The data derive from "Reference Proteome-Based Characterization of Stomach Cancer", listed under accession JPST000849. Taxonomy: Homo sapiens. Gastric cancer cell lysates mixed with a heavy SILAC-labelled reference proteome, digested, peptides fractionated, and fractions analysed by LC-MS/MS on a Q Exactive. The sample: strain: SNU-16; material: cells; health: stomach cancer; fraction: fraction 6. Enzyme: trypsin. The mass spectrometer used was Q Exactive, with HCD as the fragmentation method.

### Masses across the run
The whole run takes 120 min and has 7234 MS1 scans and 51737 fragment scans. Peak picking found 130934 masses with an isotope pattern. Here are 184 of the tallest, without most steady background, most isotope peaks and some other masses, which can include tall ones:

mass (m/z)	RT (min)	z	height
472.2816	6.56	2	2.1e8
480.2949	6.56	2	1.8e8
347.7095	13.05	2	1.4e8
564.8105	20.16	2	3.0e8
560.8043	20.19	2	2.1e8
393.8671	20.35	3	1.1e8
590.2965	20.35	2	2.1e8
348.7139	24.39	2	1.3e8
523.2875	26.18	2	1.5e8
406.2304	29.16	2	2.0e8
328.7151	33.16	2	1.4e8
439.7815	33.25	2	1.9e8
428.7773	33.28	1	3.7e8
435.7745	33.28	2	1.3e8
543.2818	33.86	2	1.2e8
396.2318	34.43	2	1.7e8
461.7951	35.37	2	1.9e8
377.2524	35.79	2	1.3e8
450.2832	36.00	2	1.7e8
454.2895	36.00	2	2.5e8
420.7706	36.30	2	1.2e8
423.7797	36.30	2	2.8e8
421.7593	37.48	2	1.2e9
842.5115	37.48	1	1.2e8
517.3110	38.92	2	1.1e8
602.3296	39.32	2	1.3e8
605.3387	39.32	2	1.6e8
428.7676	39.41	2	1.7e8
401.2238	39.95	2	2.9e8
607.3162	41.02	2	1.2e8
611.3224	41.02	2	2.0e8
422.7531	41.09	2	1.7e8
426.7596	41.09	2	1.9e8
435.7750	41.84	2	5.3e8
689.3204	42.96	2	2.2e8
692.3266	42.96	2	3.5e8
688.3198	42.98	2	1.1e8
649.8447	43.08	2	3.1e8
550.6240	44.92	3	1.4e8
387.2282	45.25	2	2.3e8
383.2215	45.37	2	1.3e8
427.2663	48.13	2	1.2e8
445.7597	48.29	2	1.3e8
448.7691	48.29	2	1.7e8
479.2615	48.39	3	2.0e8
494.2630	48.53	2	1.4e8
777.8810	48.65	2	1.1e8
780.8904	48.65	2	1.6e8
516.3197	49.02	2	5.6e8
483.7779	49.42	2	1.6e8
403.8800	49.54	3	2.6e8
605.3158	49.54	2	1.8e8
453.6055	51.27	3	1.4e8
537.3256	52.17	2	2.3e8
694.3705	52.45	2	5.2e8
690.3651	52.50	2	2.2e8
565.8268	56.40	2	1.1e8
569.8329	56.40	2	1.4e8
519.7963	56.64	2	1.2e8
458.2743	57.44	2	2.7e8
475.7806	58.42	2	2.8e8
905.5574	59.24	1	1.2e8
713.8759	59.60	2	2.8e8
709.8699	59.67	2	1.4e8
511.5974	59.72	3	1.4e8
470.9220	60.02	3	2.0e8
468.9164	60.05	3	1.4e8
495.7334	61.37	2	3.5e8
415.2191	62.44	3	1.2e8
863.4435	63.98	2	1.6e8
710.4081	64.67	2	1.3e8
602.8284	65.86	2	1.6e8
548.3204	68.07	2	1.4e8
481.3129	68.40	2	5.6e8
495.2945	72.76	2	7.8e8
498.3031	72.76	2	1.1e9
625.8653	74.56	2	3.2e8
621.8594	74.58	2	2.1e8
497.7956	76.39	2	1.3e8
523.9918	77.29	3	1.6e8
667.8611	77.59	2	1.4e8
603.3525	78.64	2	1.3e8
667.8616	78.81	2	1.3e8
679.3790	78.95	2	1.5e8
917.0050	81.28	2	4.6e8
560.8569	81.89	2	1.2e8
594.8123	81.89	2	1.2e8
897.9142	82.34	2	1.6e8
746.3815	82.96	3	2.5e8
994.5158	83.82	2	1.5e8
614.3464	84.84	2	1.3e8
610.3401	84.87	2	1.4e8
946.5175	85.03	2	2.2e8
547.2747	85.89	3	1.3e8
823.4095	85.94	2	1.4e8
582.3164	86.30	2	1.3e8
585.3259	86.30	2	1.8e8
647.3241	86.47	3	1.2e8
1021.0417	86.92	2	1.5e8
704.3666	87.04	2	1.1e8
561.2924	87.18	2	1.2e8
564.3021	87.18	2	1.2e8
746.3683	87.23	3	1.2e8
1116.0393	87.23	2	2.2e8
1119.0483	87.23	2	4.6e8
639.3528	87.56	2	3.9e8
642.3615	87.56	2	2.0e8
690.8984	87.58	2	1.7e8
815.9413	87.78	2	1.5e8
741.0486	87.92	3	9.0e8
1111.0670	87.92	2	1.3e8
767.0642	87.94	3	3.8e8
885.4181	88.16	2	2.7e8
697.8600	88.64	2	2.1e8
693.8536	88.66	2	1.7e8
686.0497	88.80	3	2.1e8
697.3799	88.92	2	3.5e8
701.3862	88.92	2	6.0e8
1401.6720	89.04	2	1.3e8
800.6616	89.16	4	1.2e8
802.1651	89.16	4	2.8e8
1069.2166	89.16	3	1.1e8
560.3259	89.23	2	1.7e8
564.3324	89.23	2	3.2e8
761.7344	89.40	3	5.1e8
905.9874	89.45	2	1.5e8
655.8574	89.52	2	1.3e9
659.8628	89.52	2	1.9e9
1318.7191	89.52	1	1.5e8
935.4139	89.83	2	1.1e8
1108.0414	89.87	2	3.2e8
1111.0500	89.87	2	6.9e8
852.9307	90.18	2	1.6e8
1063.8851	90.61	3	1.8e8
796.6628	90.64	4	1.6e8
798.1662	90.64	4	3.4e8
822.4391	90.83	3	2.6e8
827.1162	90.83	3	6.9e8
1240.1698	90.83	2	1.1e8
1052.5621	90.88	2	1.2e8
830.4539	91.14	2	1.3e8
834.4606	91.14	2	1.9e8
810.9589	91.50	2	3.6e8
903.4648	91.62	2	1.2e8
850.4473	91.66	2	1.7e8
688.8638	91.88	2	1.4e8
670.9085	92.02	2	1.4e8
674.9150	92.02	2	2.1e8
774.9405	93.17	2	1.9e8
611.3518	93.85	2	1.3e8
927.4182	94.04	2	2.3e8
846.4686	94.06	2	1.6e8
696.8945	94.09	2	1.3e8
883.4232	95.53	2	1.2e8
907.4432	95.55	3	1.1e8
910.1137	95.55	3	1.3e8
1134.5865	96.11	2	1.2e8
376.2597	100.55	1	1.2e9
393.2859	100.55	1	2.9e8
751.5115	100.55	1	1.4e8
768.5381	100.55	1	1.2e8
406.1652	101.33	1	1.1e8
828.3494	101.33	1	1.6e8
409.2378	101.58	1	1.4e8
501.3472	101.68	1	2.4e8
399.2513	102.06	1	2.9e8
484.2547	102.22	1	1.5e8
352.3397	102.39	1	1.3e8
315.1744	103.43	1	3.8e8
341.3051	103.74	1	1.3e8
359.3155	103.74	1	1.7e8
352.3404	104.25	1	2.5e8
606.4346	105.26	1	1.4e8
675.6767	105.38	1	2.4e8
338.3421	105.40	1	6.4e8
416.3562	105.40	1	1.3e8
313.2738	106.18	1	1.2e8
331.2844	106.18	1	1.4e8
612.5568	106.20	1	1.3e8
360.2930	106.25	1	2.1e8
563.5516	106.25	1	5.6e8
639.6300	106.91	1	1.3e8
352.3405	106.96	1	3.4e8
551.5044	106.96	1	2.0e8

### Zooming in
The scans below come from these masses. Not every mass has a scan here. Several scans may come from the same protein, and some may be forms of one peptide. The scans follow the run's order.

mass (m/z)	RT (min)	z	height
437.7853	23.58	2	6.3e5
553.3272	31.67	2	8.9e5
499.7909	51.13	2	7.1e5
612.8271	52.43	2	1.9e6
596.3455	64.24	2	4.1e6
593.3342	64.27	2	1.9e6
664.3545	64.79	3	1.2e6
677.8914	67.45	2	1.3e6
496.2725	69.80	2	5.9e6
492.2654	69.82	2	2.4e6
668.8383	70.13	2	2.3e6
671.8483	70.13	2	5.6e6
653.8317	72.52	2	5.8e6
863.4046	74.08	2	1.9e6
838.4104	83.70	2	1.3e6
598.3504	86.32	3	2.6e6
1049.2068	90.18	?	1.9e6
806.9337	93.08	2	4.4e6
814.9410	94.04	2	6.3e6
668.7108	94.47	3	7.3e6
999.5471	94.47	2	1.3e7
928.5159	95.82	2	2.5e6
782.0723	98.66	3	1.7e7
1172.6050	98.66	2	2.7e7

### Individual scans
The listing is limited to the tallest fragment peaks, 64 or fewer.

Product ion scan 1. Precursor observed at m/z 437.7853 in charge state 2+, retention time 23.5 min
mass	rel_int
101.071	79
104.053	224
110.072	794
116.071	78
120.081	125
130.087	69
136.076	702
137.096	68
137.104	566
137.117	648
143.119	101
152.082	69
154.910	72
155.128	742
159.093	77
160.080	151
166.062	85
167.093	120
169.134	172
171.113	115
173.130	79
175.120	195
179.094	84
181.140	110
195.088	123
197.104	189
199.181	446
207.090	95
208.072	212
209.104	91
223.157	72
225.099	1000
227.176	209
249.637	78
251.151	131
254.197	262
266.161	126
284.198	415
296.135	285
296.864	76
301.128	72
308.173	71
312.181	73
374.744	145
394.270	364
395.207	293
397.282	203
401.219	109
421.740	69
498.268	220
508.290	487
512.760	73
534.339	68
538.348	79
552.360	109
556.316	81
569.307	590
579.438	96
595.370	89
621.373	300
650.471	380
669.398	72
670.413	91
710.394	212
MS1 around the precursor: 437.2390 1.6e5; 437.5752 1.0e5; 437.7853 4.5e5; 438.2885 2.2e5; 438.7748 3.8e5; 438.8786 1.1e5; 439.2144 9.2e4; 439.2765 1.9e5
Leading candidate: SHAVLLVK[Label:13C(6)15N(2)] [confident, 99%]
Source protein: Kinesin-like protein KIF22 (KIF22, Q14807)
What each peak is: 155.128 y1, 254.197 y2, 579.438 y5, 650.471 y6, 394.270 y7^2, 225.099 b2, 296.135 b3, 395.207 b4, 508.290 b5, 621.373 b6, 137.117 y1-18, 207.090 b2-18, 197.104 a2, 284.198 int AVL, 308.173 int HAV, 397.282 int AVLL, 110.072 imm. H

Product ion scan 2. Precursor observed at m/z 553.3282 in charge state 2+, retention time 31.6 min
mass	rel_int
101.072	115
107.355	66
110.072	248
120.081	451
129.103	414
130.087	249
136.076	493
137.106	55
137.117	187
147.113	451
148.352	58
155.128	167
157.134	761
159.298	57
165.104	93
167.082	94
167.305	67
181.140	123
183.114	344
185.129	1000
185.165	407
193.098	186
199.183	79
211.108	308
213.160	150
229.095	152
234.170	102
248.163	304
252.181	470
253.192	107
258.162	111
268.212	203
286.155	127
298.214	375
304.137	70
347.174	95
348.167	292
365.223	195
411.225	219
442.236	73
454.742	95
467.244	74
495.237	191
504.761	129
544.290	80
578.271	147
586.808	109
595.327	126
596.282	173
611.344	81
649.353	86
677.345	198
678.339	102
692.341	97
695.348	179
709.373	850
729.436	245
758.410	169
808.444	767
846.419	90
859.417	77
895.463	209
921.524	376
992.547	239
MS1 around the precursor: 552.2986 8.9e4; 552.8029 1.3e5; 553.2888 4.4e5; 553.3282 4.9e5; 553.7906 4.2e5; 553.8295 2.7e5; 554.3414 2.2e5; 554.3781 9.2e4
Leading candidate: LALVNNTQPK[Label:13C(6)15N(2)] [confident, 99%]
Source protein: Superkiller complex protein 3 (SKIC3, Q6PGP7)
What each peak is: 155.128 y1, 252.181 y2, 595.327 y5, 709.373 y6, 808.444 y7, 921.524 y8, 185.129 b2, 298.214 b3, 137.117 y1-18, 234.170 y2-18, 157.134 a2, 101.072 imm. Q

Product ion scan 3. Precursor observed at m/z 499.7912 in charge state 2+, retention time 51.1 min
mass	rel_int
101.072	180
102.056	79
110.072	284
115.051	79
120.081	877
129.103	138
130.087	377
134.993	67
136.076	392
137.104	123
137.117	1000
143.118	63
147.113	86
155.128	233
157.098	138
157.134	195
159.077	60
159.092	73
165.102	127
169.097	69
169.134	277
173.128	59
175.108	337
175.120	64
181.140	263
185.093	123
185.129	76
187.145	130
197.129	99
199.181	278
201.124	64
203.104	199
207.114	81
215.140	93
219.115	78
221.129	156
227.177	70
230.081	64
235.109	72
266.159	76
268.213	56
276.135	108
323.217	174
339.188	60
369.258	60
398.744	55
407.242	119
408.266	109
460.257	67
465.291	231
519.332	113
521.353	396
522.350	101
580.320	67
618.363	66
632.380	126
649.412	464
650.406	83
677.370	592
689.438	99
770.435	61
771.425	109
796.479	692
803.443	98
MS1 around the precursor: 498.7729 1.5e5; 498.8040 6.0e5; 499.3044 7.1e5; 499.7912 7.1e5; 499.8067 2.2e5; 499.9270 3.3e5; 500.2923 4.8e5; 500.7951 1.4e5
Leading candidate: TTFQLQVR[Label:13C(6)] [confident, 99%]
Source protein: Integrin beta-5 (ITGB5, P18084)
What each peak is: 181.140 y1, 408.266 y3, 521.353 y4, 649.412 y5, 796.479 y6, 398.744 y6^2, 203.104 b2, 632.380 y5-17, 185.093 b2-18, 175.108 a2, 101.072 imm. Q, 120.081 imm. F

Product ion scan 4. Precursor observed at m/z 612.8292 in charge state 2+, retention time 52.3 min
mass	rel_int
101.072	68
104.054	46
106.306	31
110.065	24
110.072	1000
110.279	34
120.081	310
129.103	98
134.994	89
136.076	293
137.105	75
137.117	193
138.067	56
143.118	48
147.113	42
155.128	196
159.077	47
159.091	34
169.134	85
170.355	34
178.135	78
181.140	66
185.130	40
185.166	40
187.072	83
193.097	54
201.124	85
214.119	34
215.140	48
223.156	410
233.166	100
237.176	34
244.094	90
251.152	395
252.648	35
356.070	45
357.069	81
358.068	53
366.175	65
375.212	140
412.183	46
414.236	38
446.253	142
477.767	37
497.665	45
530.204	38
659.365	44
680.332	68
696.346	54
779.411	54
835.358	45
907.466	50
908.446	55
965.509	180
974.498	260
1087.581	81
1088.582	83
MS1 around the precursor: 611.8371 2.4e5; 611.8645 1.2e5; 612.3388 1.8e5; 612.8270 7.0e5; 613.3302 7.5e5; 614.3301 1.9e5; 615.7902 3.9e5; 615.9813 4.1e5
Leading candidate: HLDLSNVAGYK[Label:13C(6)15N(2)] [confident, 99%]
Source protein: Protein kinase C and casein kinase substrate in neurons protein 2 (PACSIN2, Q9UNF0)
What each peak is: 155.128 y1, 375.212 y3, 446.253 y4, 659.365 y6, 974.498 y9, 1087.581 y10, 251.152 b2, 366.175 b3, 680.332 b6, 779.411 b7, 907.466 b9, 137.117 y1-18, 223.156 a2, 201.124 int LS, 214.119 int NV, 414.236 int LSNV, 110.072 imm. H, 136.076 imm. Y, 1088.582 y10 iso1

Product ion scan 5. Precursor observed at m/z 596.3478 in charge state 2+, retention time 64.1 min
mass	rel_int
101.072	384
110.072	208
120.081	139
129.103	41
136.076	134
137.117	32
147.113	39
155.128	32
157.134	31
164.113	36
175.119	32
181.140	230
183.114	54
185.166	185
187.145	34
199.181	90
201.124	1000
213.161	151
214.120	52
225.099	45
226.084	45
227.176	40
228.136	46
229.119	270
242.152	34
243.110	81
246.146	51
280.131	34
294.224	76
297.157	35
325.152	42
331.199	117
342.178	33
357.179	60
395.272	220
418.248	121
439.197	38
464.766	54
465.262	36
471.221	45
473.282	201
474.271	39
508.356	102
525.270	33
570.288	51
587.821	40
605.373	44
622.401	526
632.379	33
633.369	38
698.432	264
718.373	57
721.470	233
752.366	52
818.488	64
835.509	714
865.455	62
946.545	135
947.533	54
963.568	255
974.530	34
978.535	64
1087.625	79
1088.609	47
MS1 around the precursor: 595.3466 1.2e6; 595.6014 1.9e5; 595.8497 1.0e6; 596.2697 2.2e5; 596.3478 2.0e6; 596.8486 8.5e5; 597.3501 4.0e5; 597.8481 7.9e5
Leading candidate: DLQNVNITLR[Label:13C(6)] [confident, 99%]
Source protein: Prohibitin 1 (PHB1, P35232)
What each peak is: 181.140 y1, 294.224 y2, 395.272 y3, 508.356 y4, 622.401 y5, 721.470 y6, 835.509 y7, 963.568 y8, 229.119 b2, 357.179 b3, 471.221 b4, 570.288 b5, 164.113 y1-17, 605.373 y5-17, 818.488 y7-17, 946.545 y8-17, 473.282 y8-18^2, 201.124 a2, 214.120 int NV, 228.136 int NI, 242.152 int LQ, 243.110 int QN, 342.178 int QNV, 101.072 imm. Q

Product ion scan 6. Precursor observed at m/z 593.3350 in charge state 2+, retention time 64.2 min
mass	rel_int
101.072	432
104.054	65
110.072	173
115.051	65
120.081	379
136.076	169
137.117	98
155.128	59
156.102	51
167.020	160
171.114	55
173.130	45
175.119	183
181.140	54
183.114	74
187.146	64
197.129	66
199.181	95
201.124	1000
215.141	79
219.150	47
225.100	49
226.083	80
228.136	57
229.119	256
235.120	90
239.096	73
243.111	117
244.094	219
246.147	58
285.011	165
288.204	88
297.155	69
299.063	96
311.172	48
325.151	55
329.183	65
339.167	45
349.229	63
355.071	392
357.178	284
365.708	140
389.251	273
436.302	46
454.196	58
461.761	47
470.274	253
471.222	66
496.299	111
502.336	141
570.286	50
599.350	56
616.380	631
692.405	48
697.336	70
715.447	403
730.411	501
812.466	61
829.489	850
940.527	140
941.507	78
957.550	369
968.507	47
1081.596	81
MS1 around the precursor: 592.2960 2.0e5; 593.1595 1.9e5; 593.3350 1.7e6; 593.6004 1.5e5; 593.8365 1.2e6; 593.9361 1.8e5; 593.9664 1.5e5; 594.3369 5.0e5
Compared with scan 5, this peptide measures about 6.03 Da lighter. Shared peaks include that scan's b2, b3, b4 and b5. Shifted by that mass: scan 5's y1 to 175.119, y2 to 288.204, y3 to 389.251, y4 to 502.336, y5 to 616.380.
Leading candidate: DLQNVNITLR [confident, 99%]
Source protein: Prohibitin 1 (PHB1, P35232)
What each peak is: 175.119 y1, 288.204 y2, 389.251 y3, 502.336 y4, 616.380 y5, 715.447 y6, 829.489 y7, 957.550 y8, 229.119 b2, 357.178 b3, 471.222 b4, 570.286 b5, 599.350 y5-17, 812.466 y7-17, 940.527 y8-17, 470.274 y8-18^2, 339.167 b3-18, 454.196 b4-17, 201.124 a2, 329.183 a3, 187.146 int IT-28, 197.129 int IT-18, 215.141 int IT, 228.136 int NI, 243.111 int QN, 101.072 imm. Q

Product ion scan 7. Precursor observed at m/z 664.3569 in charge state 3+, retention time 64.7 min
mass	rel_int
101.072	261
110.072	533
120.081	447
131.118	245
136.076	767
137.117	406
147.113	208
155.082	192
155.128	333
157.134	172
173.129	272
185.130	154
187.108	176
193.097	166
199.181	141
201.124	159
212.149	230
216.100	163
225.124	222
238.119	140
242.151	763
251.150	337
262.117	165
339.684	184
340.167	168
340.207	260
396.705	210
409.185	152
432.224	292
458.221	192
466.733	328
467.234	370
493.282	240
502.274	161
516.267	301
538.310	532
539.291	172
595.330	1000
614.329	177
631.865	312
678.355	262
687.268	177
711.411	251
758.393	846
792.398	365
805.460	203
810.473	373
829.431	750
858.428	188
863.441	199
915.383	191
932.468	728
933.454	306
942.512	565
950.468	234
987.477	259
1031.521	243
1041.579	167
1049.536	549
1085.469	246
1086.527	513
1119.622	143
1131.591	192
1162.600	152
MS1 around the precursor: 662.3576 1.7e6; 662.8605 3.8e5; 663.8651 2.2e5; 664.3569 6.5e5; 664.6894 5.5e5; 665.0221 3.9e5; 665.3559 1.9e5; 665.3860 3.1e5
Leading candidate: HLLEGQNASVLAYGPTGAGK[Label:13C(6)15N(2)] [confident, 99%]
Source protein: Kinesin-like protein KIF22 (KIF22, Q14807)
What each peak is: 155.128 y1, 212.149 y2, 340.207 y4, 538.310 y6, 595.330 y7, 758.393 y8, 829.431 y9, 942.512 y10, 1041.579 y11, 251.150 b2, 493.282 b4, 678.355 b6, 339.684 b6^2, 792.398 b7, 396.705 b7^2, 863.441 b8, 432.224 b8^2, 950.468 b9, 1049.536 b10, 137.117 y1-18, 932.468 b9-18, 933.454 b9-17, 466.733 b9-18^2, 467.234 b9-17^2, 1031.521 b10-18, 516.267 b10-18^2, 155.082 int GP, 157.134 int LA-28, 185.130 int LA, 187.108 int SV, 101.072 imm. Q, 110.072 imm. H, 136.076 imm. Y

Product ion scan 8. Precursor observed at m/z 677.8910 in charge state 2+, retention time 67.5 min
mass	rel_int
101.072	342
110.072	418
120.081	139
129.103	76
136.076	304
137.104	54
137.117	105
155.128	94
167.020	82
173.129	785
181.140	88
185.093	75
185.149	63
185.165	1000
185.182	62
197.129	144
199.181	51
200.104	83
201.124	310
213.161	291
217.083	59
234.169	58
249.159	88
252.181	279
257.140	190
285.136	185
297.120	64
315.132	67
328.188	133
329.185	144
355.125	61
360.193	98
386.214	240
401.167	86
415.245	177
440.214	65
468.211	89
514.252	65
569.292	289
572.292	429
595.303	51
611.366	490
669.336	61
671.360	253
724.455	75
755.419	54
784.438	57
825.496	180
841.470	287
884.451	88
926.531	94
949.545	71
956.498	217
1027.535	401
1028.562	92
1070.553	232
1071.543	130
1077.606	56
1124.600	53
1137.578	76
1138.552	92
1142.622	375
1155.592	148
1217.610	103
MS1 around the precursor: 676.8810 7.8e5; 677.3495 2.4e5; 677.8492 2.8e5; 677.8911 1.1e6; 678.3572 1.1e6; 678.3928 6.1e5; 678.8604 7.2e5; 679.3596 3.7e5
Leading candidate: VIDTTTLPVYPK[Label:13C(6)15N(2)] [confident, 99%]
Source protein: Oxysterol-binding protein-related protein 10 (OSBPL10, Q9BXB5)
What each peak is: 155.128 y1, 252.181 y2, 415.245 y3, 611.366 y5, 724.455 y6, 825.496 y7, 1142.622 y10, 213.161 b2, 328.188 b3, 841.470 b8, 137.117 y1-18, 234.169 y2-18, 185.165 a2, 360.193 int PVY, 136.076 imm. Y

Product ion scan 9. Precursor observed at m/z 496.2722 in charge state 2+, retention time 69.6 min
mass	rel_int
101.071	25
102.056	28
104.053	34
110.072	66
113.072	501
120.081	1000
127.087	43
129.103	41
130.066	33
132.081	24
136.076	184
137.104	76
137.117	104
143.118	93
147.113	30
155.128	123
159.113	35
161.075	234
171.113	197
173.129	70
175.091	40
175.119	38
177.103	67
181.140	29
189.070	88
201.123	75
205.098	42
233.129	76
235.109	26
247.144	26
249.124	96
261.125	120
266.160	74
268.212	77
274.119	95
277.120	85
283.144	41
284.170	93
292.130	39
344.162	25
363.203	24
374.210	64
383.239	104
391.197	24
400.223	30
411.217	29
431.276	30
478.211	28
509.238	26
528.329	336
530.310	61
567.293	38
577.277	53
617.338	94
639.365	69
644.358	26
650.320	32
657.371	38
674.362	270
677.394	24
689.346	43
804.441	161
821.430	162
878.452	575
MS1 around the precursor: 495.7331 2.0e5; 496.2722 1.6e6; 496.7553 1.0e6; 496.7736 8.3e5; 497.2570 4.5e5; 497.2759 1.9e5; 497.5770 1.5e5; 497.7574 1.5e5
Leading candidate: IGFGSFVEK[Label:13C(6)15N(2)] [probable, 95%]
Source protein: Integrin beta-1 (ITGB1, P05556) (or a close relative)
What each peak is: 155.128 y1, 284.170 y2, 383.239 y3, 530.310 y4, 617.338 y5, 674.362 y6, 821.430 y7, 411.217 y7^2, 878.452 y8, 171.113 b2, 137.117 y1-18, 266.160 y2-18, 143.118 a2, 177.103 int GF-28, 205.098 int GF, 235.109 int SF, 247.144 int FV, 274.119 int FGS-18, 292.130 int FGS, 391.197 int GSFV, 102.056 imm. E, 120.081 imm. F

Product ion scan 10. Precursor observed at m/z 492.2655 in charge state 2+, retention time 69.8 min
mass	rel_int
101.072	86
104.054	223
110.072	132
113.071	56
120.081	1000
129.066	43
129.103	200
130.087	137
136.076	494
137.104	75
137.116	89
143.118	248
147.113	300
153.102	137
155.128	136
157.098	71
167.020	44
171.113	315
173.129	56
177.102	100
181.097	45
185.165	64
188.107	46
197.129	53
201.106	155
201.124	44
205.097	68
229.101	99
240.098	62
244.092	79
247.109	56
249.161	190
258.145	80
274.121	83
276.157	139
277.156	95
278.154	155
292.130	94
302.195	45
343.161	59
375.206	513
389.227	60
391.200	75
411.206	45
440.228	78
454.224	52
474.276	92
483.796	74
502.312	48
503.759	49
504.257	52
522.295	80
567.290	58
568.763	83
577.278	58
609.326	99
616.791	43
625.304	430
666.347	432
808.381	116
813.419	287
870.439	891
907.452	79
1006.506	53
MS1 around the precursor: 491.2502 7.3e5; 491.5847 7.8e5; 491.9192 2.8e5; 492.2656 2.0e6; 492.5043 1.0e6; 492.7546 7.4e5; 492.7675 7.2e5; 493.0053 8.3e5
Compared with scan 9, the neutral mass is about 8.01 Da lighter. The peaks in common include scan 9's b2. Moved by the same mass: scan 9's y1 to 147.113, y2 to 276.157, y4 to 522.295, y5 to 609.326, y6 to 666.347.
Leading candidate: IGFGSFVEK [probable, 95%]; LGFGSFVEK [unlikely, 5%]
Source protein: Integrin beta-1 (ITGB1, P05556) (or a close relative)
What each peak is, assuming the first: 147.113 y1, 276.157 y2, 522.295 y4, 609.326 y5, 666.347 y6, 813.419 y7, 870.439 y8, 171.113 b2, 375.206 b4, 129.103 y1-18, 130.087 y1-17, 258.145 y2-18, 153.102 b2-18, 143.118 a2, 177.102 int GF-28, 205.097 int GF, 274.121 int FGS-18, 292.130 int FGS, 391.200 int GSFV, 120.081 imm. F

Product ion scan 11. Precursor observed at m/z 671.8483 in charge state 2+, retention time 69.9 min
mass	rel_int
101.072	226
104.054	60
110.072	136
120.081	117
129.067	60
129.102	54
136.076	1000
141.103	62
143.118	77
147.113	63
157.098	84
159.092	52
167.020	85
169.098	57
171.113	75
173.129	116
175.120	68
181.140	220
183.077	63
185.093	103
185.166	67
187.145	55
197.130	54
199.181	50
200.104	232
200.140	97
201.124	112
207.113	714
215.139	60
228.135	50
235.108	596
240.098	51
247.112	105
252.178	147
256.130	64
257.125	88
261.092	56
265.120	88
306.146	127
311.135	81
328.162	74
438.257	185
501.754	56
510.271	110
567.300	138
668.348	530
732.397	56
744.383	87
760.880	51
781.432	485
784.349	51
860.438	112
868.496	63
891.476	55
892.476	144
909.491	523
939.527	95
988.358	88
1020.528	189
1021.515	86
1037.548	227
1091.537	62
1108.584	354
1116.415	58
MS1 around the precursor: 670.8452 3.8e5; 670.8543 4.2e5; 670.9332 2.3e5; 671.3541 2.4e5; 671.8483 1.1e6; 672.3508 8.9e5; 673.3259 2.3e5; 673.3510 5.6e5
Leading candidate: AYAQQLTEWAR[Label:13C(6)] [confident, 99%]
Source protein: Protein kinase C and casein kinase substrate in neurons protein 2 (PACSIN2, Q9UNF0)
What each peak is: 181.140 y1, 252.178 y2, 438.257 y3, 567.300 y4, 668.348 y5, 781.432 y6, 909.491 y7, 1037.548 y8, 1108.584 y9, 235.108 b2, 306.146 b3, 891.476 y7-18, 1020.528 y8-17, 510.271 y8-18^2, 207.113 a2, 187.145 int LT-28, 197.130 int LT-18, 200.104 int AQ, 215.139 int LT, 257.125 int QQ, 328.162 int AQQ, 101.072 imm. Q, 136.076 imm. Y, 159.092 imm. W

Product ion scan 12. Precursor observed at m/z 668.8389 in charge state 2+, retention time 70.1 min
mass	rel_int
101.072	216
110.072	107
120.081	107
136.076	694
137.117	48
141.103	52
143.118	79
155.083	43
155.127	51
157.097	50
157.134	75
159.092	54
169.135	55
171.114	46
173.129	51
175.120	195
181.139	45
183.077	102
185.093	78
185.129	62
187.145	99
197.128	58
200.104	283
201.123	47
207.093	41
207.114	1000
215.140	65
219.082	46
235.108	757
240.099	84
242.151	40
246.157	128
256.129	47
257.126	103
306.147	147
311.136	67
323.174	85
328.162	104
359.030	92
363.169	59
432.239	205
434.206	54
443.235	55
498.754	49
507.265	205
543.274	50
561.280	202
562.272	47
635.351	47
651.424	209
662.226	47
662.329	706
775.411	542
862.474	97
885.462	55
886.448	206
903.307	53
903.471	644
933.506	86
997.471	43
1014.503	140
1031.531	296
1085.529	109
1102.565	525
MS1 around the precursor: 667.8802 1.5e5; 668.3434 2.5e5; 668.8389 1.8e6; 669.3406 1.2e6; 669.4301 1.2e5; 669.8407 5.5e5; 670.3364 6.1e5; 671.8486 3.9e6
Compared with scan 11, this peptide measures about 6.02 Da lighter. The peaks in common include that scan's b2 and b3. Moved by the same mass: that scan's y1 to 175.120, y2 to 246.157, y3 to 432.239, y4 to 561.280, y5 to 662.329.
Leading candidate: AYAQQLTEWAR [confident, 99%]
Source protein: Protein kinase C and casein kinase substrate in neurons protein 2 (PACSIN2, Q9UNF0)
What each peak is: 175.120 y1, 246.157 y2, 432.239 y3, 561.280 y4, 662.329 y5, 775.411 y6, 903.471 y7, 1031.531 y8, 1102.565 y9, 235.108 b2, 306.147 b3, 434.206 b4, 543.274 y4-18, 885.462 y7-18, 886.448 y7-17, 443.235 y7-18^2, 1014.503 y8-17, 507.265 y8-18^2, 207.114 a2, 187.145 int LT-28, 197.128 int LT-18, 200.104 int AQ, 215.140 int LT, 242.151 int QL, 257.126 int QQ, 328.162 int AQQ, 363.169 int YAQ, 101.072 imm. Q, 136.076 imm. Y, 159.092 imm. W

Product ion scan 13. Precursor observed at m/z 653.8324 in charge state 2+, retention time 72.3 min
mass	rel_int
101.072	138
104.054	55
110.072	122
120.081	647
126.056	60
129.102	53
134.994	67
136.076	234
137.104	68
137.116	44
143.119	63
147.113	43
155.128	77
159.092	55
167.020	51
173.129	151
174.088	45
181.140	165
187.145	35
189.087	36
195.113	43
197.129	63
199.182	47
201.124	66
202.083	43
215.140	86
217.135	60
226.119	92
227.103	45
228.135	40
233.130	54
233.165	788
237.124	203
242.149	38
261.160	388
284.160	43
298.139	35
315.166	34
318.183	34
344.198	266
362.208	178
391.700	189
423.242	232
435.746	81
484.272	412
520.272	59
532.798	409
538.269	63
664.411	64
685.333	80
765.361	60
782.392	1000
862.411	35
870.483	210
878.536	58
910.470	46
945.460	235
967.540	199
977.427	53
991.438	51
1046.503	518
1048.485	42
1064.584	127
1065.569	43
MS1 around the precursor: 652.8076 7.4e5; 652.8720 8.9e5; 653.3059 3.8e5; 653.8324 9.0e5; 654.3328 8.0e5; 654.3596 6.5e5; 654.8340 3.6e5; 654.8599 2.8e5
Leading candidate: FITYPFDQNR[Label:13C(6)] [confident, 99%]
Source protein: RNA polymerase II-associated factor 1 homolog (PAF1, Q8N7H5)
What each peak is: 181.140 y1, 423.242 y3, 538.269 y4, 685.333 y5, 782.392 y6, 391.700 y6^2, 945.460 y7, 1046.503 y8, 261.160 b2, 362.208 b3, 765.361 y6-17, 344.198 b3-18, 233.165 a2, 187.145 int IT-28, 197.129 int IT-18, 215.140 int IT, 101.072 imm. Q, 120.081 imm. F, 136.076 imm. Y

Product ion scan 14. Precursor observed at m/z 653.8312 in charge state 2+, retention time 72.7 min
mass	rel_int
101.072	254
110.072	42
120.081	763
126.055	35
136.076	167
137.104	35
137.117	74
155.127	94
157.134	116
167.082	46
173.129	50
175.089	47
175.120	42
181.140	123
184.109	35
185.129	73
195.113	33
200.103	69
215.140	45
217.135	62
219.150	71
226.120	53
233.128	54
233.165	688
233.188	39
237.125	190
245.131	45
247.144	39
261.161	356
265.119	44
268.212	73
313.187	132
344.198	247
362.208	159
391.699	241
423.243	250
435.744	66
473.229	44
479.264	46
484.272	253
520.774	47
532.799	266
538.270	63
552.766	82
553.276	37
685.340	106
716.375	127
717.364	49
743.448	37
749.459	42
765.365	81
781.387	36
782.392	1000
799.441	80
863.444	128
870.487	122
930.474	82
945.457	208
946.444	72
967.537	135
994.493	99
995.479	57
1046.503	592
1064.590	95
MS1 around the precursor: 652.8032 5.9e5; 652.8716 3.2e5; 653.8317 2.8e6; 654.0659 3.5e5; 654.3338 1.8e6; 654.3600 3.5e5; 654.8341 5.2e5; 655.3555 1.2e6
The same precursor as scan 13 and at about the same time. The peaks in common include scan 13's y1, y3, y4, y5, y6, y6^2, y7 and y8.
Leading candidate: FITYPFDQNR[Label:13C(6)] [confident, 99%]
Source protein: RNA polymerase II-associated factor 1 homolog (PAF1, Q8N7H5)
What each peak is: 181.140 y1, 423.243 y3, 538.270 y4, 685.340 y5, 782.392 y6, 391.699 y6^2, 945.457 y7, 473.229 y7^2, 1046.503 y8, 261.161 b2, 362.208 b3, 765.365 y6-17, 344.198 b3-18, 233.165 a2, 215.140 int IT, 217.135 int PF-28, 237.125 int TY-28, 245.131 int PF, 265.119 int TY, 101.072 imm. Q, 120.081 imm. F, 136.076 imm. Y

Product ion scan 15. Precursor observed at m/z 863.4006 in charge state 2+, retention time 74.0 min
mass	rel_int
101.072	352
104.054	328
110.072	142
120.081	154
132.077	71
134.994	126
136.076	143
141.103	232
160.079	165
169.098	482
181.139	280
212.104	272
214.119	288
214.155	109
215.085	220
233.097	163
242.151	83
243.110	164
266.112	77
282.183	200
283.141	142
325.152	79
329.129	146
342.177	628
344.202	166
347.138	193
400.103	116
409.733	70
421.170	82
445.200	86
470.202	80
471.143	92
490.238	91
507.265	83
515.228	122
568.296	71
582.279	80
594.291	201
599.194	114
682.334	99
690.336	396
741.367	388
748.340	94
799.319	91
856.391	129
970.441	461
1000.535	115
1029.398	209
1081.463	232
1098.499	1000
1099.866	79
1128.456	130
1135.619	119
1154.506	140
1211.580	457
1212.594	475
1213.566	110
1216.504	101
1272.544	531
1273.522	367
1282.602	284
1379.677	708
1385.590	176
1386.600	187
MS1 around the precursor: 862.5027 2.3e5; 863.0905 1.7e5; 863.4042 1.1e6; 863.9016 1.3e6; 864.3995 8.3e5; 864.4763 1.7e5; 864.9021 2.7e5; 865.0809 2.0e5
Leading candidate: MTNPAIQNDFSYYR[Label:13C(6)] [probable, 90%]
Source protein: CYFIP-related Rac1 interactor B (CYRIB, Q9NUQ9)
What each peak is: 181.139 y1, 344.202 y2, 507.265 y3, 594.291 y4, 741.367 y5, 856.391 y6, 970.441 y7, 1098.499 y8, 1211.580 y9, 1282.602 y10, 1379.677 y11, 690.336 y11^2, 233.097 b2, 347.138 b3, 515.228 b5, 490.238 y3-17, 1081.463 y8-17, 215.085 b2-18, 329.129 b3-18, 141.103 int PA-28, 169.098 int PA, 212.104 int NP, 214.155 int IQ-28, 242.151 int IQ, 243.110 int QN, 282.183 int PAI, 283.141 int NPA, 101.072 imm. Q, 104.054 imm. M, 120.081 imm. F, 136.076 imm. Y, 1212.594 y9 iso1

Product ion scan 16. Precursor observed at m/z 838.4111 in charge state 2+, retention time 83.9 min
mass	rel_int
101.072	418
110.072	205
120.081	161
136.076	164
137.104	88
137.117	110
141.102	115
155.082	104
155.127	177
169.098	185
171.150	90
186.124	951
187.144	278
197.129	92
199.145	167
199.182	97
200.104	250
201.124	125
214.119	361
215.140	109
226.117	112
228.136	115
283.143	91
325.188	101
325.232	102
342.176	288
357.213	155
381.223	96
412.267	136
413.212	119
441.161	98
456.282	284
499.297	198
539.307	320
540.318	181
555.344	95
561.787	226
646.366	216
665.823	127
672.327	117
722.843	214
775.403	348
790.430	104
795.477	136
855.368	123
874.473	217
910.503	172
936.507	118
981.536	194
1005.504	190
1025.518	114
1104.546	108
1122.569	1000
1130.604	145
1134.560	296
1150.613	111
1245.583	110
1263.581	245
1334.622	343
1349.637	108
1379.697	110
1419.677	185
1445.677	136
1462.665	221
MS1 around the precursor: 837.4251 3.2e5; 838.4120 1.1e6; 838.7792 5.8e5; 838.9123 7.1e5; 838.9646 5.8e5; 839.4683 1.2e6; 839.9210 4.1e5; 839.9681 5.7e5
Leading candidate: NVQAEEMVEFSSGLK[Label:13C(6)15N(2)] [confident, 99%]
Source protein: ATP synthase F(1) complex subunit alpha, mitochondrial (ATP5F1A, P25705)
What each peak is: 155.127 y1, 325.232 y3, 412.267 y4, 499.297 y5, 646.366 y6, 775.403 y7, 874.473 y8, 1005.504 y9, 1134.560 y10, 1263.581 y11, 1334.622 y12, 214.119 b2, 342.176 b3, 413.212 b4, 137.117 y1-18, 1245.583 y11-18, 1445.677 y13-17, 722.843 y13-18^2, 186.124 a2, 101.072 imm. Q, 120.081 imm. F

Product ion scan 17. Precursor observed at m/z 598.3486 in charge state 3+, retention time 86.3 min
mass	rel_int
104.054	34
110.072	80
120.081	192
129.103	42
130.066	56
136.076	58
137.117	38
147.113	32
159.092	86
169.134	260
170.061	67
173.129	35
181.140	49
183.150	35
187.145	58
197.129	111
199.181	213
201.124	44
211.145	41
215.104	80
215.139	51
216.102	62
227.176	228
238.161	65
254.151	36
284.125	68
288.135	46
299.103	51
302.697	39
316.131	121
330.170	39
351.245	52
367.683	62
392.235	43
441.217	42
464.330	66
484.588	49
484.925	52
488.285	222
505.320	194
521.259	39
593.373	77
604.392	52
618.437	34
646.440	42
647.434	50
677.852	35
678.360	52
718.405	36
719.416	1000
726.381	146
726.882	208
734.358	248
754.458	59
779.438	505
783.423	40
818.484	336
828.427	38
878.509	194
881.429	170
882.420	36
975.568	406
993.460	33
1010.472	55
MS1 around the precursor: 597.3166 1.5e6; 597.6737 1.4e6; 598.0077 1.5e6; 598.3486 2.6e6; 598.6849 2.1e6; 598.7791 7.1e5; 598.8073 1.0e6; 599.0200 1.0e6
Leading candidate: R[Label:13C(6)]TGAIVDVPVGEELLGR[Label:13C(6)] [confident, 99%]
Source protein: ATP synthase F(1) complex subunit alpha, mitochondrial (ATP5F1A, P25705)
What each peak is: 181.140 y1, 238.161 y2, 351.245 y3, 464.330 y4, 593.373 y5, 779.438 y7, 878.509 y8, 975.568 y9, 488.285 y9^2, 392.235 b4, 505.320 b5, 604.392 b6, 302.697 b6^2, 719.416 b7, 818.484 b8, 169.134 int VP-28, 197.129 int VP, 199.181 int LL-28, 215.104 int VD, 227.176 int LL, 254.151 int PVG

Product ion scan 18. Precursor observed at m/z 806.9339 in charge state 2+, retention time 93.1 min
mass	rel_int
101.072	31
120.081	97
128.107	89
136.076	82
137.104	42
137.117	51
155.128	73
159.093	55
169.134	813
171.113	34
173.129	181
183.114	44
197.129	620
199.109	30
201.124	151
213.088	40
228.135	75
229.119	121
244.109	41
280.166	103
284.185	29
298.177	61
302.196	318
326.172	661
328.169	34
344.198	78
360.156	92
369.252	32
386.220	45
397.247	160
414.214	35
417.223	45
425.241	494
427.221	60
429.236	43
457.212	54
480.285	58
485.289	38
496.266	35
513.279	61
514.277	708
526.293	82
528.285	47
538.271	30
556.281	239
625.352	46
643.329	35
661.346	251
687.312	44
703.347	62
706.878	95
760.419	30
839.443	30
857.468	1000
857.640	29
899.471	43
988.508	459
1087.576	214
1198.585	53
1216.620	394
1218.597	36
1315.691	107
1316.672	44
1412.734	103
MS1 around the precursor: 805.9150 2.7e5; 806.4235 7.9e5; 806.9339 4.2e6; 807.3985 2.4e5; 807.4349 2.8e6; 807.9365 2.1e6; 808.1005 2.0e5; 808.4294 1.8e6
Leading candidate: VTPVEVMPVFPDFK[Label:13C(6)15N(2)] [confident, 99%]
Source protein: RNA polymerase II-associated factor 1 homolog (PAF1, Q8N7H5)
What each peak is: 155.128 y1, 302.196 y2, 417.223 y3, 514.277 y4, 661.346 y5, 760.419 y6, 857.468 y7, 429.236 y7^2, 988.508 y8, 1087.576 y9, 1216.620 y10, 1315.691 y11, 1412.734 y12, 706.878 y12^2, 201.124 b2, 298.177 b3, 397.247 b4, 526.293 b5, 625.352 b6, 137.117 y1-18, 284.185 y2-18, 496.266 y4-18, 643.329 y5-18, 183.114 b2-18, 280.166 b3-18, 173.129 a2, 369.252 a4, 169.134 int PV-28, 171.113 int TP-28, 197.129 int PV, 199.109 int TP, 213.088 int PD, 229.119 int VE, 326.172 int PVE, 328.169 int VMP, 344.198 int PVF, 360.156 int FPD, 425.241 int PVEV, 427.221 int TPVE, 457.212 int EVMP, 556.281 int PVEVM, 703.347 int PVFPDF, 120.081 imm. F

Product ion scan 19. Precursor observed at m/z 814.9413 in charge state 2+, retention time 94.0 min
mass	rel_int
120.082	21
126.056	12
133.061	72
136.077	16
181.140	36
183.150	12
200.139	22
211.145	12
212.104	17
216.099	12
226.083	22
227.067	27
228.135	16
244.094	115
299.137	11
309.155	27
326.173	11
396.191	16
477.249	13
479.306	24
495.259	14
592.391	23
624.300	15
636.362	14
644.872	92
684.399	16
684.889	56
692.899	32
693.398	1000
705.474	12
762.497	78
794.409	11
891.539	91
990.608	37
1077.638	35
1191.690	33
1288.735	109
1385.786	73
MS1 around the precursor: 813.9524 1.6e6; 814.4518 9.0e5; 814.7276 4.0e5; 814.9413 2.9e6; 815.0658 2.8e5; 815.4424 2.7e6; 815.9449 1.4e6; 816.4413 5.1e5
Leading candidate: DQPPNSVEGLLNALR[Label:13C(6)] [confident, 99%]
Source protein: CYFIP-related Rac1 interactor B (CYRIB, Q9NUQ9)
What each peak is: 181.140 y1, 479.306 y4, 592.391 y5, 705.474 y6, 762.497 y7, 891.539 y8, 990.608 y9, 1077.638 y10, 1191.690 y11, 1288.735 y12, 644.872 y12^2, 1385.786 y13, 693.398 y13^2, 244.094 b2, 636.362 y12-17^2, 684.399 y13-18^2, 684.889 y13-17^2, 226.083 b2-18, 227.067 b2-17, 216.099 a2, 200.139 int LN-28, 212.104 int PN, 228.135 int LN, 299.137 int PNS, 309.155 int PPN, 396.191 int PPNS, 495.259 int PPNSV, 624.300 int PPNSVE

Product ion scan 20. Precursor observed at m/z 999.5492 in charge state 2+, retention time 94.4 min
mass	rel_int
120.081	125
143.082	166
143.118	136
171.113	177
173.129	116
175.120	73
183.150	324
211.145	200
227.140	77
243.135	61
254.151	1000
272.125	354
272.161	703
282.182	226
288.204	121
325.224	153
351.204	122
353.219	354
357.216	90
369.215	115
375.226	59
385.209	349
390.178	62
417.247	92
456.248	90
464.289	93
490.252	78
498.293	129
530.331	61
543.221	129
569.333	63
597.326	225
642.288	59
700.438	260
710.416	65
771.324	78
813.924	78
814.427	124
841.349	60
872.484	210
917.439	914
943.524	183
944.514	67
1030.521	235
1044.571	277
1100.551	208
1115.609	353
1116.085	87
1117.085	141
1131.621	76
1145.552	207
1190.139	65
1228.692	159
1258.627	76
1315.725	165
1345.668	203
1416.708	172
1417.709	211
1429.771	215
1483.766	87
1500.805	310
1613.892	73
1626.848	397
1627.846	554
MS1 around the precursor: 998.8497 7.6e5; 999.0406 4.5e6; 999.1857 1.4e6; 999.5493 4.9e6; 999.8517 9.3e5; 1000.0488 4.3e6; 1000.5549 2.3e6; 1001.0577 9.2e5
Leading candidate: AAELIANSLATAGDGLIELR [confident, 99%]
Source protein: Prohibitin 1 (PHB1, P35232)
What each peak is: 175.120 y1, 288.204 y2, 417.247 y3, 530.331 y4, 700.438 y6, 872.484 y8, 943.524 y9, 1044.571 y10, 1115.609 y11, 1228.692 y12, 1315.725 y13, 1429.771 y14, 1500.805 y15, 1613.892 y16, 143.082 b2, 272.125 b3, 385.209 b4, 498.293 b5, 569.333 b6, 1483.766 y15-17, 357.216 a4, 254.151 int SLA-18, 272.161 int SLA

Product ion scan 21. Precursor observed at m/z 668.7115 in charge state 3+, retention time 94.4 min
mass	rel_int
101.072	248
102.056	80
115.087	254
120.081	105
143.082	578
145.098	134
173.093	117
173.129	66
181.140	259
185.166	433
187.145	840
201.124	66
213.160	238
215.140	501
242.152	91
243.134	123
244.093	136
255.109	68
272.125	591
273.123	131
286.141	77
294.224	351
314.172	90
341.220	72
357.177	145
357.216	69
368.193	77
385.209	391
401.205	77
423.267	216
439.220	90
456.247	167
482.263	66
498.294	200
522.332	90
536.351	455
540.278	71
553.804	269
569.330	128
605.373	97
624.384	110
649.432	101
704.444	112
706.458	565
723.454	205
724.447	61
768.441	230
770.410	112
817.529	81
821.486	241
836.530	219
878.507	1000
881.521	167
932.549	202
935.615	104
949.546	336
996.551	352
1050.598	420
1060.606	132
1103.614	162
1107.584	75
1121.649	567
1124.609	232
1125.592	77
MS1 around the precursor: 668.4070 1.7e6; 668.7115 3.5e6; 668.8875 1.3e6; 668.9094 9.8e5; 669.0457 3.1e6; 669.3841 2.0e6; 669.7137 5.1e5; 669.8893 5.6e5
Compared with scan 20, the neutral mass is about 6.03 Da heavier. The peaks in common include scan 20's b2, b3, b4, b5 and b6. Shifted by that mass: scan 20's y2 to 294.224, y3 to 423.267, y4 to 536.351, y6 to 706.458, y8 to 878.507.
Leading candidate: AAELIANSLATAGDGLIELR[Label:13C(6)] [confident, 99%]
Source protein: Prohibitin 1 (PHB1, P35232)
What each peak is: 181.140 y1, 294.224 y2, 423.267 y3, 536.351 y4, 649.432 y5, 706.458 y6, 821.486 y7, 878.507 y8, 949.546 y9, 1050.598 y10, 143.082 b2, 272.125 b3, 385.209 b4, 498.294 b5, 569.330 b6, 770.410 b8, 1103.614 y11-18, 115.087 a2, 357.216 a4, 145.098 int AT-28, 173.093 int AT, 173.129 int SL-28, 201.124 int SL, 215.140 int EL-28, 243.134 int EL, 244.093 int AGD, 255.109 int ANS-18, 273.123 int ANS, 286.141 int DGL, 314.172 int AEL, 102.056 imm. E

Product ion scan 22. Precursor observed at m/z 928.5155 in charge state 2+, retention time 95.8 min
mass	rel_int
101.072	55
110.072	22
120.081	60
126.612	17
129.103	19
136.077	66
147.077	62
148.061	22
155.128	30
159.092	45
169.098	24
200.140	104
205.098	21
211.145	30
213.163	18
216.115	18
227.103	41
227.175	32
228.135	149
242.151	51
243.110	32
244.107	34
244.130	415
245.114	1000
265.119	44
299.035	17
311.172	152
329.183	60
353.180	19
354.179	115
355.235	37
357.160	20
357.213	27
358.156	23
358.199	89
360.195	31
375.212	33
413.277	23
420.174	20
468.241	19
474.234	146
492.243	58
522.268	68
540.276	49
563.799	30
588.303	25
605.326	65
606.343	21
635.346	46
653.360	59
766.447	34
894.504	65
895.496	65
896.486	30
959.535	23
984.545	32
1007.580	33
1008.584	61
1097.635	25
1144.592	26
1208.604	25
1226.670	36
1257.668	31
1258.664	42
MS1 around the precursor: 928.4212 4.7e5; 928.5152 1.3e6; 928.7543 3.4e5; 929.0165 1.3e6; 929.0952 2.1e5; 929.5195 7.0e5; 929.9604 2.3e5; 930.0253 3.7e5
Leading candidate: NITYLPAGQSVLLQLPQ[Deamidated] [probable, 90%]
Source protein: Prohibitin 1 (PHB1, P35232)
What each peak is: 148.061 y1, 245.114 y2, 358.199 y3, 228.135 b2, 329.183 b3, 492.243 b4, 605.326 b5, 1144.592 b11, 1257.668 b12, 227.103 y2-18, 1008.584 y9-18, 311.172 b3-18, 474.234 b4-18, 588.303 b5-17, 200.140 a2, 169.098 int PA, 211.145 int LP, 213.163 int VL, 227.175 int LL, 242.151 int LQ, 265.119 int TY, 354.179 int PAGQ, 355.235 int LLQ, 413.277 int SVLL, 540.276 int PAGQSV, 101.072 imm. Q, 136.077 imm. Y, 1258.664 b12 iso1

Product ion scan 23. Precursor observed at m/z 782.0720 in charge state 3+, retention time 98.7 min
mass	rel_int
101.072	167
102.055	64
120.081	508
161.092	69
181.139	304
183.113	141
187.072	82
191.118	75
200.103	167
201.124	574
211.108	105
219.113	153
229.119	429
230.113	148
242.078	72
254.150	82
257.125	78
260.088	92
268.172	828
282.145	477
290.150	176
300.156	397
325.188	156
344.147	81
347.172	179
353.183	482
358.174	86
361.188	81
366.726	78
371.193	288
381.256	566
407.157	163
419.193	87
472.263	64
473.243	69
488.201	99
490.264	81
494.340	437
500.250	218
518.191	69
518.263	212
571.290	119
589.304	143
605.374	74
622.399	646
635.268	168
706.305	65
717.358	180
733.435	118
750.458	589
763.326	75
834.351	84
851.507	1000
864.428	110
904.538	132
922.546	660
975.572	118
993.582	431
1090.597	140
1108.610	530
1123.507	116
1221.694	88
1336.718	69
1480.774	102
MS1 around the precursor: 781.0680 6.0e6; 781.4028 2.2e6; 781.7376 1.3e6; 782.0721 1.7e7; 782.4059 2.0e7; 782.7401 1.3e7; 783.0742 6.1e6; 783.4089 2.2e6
Leading candidate: EVAAFAQFGSDLDAATQQLLSR[Label:13C(6)] [confident, 99%]
Source protein: ATP synthase F(1) complex subunit alpha, mitochondrial (ATP5F1A, P25705)
What each peak is: 181.139 y1, 268.172 y2, 381.256 y3, 494.340 y4, 622.399 y5, 750.458 y6, 851.507 y7, 922.546 y8, 993.582 y9, 1108.610 y10, 1221.694 y11, 1336.718 y12, 1480.774 y14, 229.119 b2, 300.156 b3, 371.193 b4, 518.263 b5, 589.304 b6, 717.358 b7, 864.428 b8, 1123.507 b11, 605.374 y5-17, 733.435 y6-17, 366.726 y6-18^2, 904.538 y8-18, 975.572 y9-18, 1090.597 y10-18, 211.108 b2-18, 282.145 b3-18, 353.183 b4-18, 500.250 b5-18, 571.290 b6-18, 102.055 a1, 201.124 a2, 490.264 a5, 187.072 int DA, 191.118 int AF-28, 200.103 int AQ, 219.113 int AF, 230.113 int TQ, 242.078 int GSD-18, 257.125 int QQ, 260.088 int GSD, 290.150 int AAF, 344.147 int DLD, 347.172 int FAQ, 358.174 int TQQ, 361.188 int AAFA, 407.157 int FGSD, 101.072 imm. Q, 120.081 imm. F

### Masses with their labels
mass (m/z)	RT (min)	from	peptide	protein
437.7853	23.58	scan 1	SHAVLLVK[Label:13C(6)15N(2)]	KIF22
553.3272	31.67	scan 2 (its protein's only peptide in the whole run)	LALVNNTQPK[Label:13C(6)15N(2)]	SKIC3 (rests on one peptide)
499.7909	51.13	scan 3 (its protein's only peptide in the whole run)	TTFQLQVR[Label:13C(6)]	ITGB5 (rests on one peptide)
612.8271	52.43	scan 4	HLDLSNVAGYK[Label:13C(6)15N(2)]	PACSIN2
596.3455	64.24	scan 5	DLQNVNITLR[Label:13C(6)]	PHB1
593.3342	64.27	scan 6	DLQNVNITLR	PHB1
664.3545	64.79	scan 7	HLLEGQNASVLAYGPTGAGK[Label:13C(6)15N(2)]	KIF22
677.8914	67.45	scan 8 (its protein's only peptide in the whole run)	VIDTTTLPVYPK[Label:13C(6)15N(2)]	OSBPL10 (rests on one peptide)
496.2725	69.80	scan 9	IGFGSFVEK[Label:13C(6)15N(2)]	ITGB1 (or a close relative)
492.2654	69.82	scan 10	IGFGSFVEK	ITGB1 (or a close relative)
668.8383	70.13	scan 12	AYAQQLTEWAR	PACSIN2
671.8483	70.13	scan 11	AYAQQLTEWAR[Label:13C(6)]	PACSIN2
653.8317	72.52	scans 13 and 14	FITYPFDQNR[Label:13C(6)]	PAF1
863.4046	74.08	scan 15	MTNPAIQNDFSYYR[Label:13C(6)]	CYRIB
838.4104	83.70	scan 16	NVQAEEMVEFSSGLK[Label:13C(6)15N(2)]	ATP5F1A
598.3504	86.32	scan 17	R[Label:13C(6)]TGAIVDVPVGEELLGR[Label:13C(6)]	ATP5F1A
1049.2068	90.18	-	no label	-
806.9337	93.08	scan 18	VTPVEVMPVFPDFK[Label:13C(6)15N(2)]	PAF1
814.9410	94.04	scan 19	DQPPNSVEGLLNALR[Label:13C(6)]	CYRIB
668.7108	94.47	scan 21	AAELIANSLATAGDGLIELR[Label:13C(6)]	PHB1
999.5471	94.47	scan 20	AAELIANSLATAGDGLIELR	PHB1
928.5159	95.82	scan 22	NITYLPAGQSVLLQLPQ[Deamidated]	PHB1
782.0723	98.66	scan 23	EVAAFAQFGSDLDAATQQLLSR[Label:13C(6)]	ATP5F1A
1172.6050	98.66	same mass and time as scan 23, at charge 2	EVAAFAQFGSDLDAATQQLLSR[Label:13C(6)]	ATP5F1A

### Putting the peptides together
- Scans 1 and 7: 2 peptides of Kinesin-like protein KIF22 (KIF22, Q14807). These scans cover residues 114-133 and 246-253 of its 665 residues.
- Scans 4, 11 and 12: 2 peptides of Protein kinase C and casein kinase substrate in neurons protein 2 (PACSIN2, Q9UNF0). These scans cover residues 54-64 and 254-264 of its 486 residues.
- Scans 5, 6, 20, 21 and 22: 3 peptides of Prohibitin 1 (PHB1, P35232). These scans cover residues 84-93, 220-239 and 256-272 of its 272 residues.
- Scans 13, 14 and 18: 2 peptides of RNA polymerase II-associated factor 1 homolog (PAF1, Q8N7H5). These scans cover residues 48-57 and 199-212 of its 531 residues.
- Scans 15 and 19: 2 peptides of CYFIP-related Rac1 interactor B (CYRIB, Q9NUQ9). These scans cover residues 147-160 and 290-304 of its 324 residues.
- Scans 16, 17 and 23: 3 peptides of ATP synthase F(1) complex subunit alpha, mitochondrial (ATP5F1A, P25705). These scans cover residues 89-103, 133-149 and 442-463 of its 553 residues.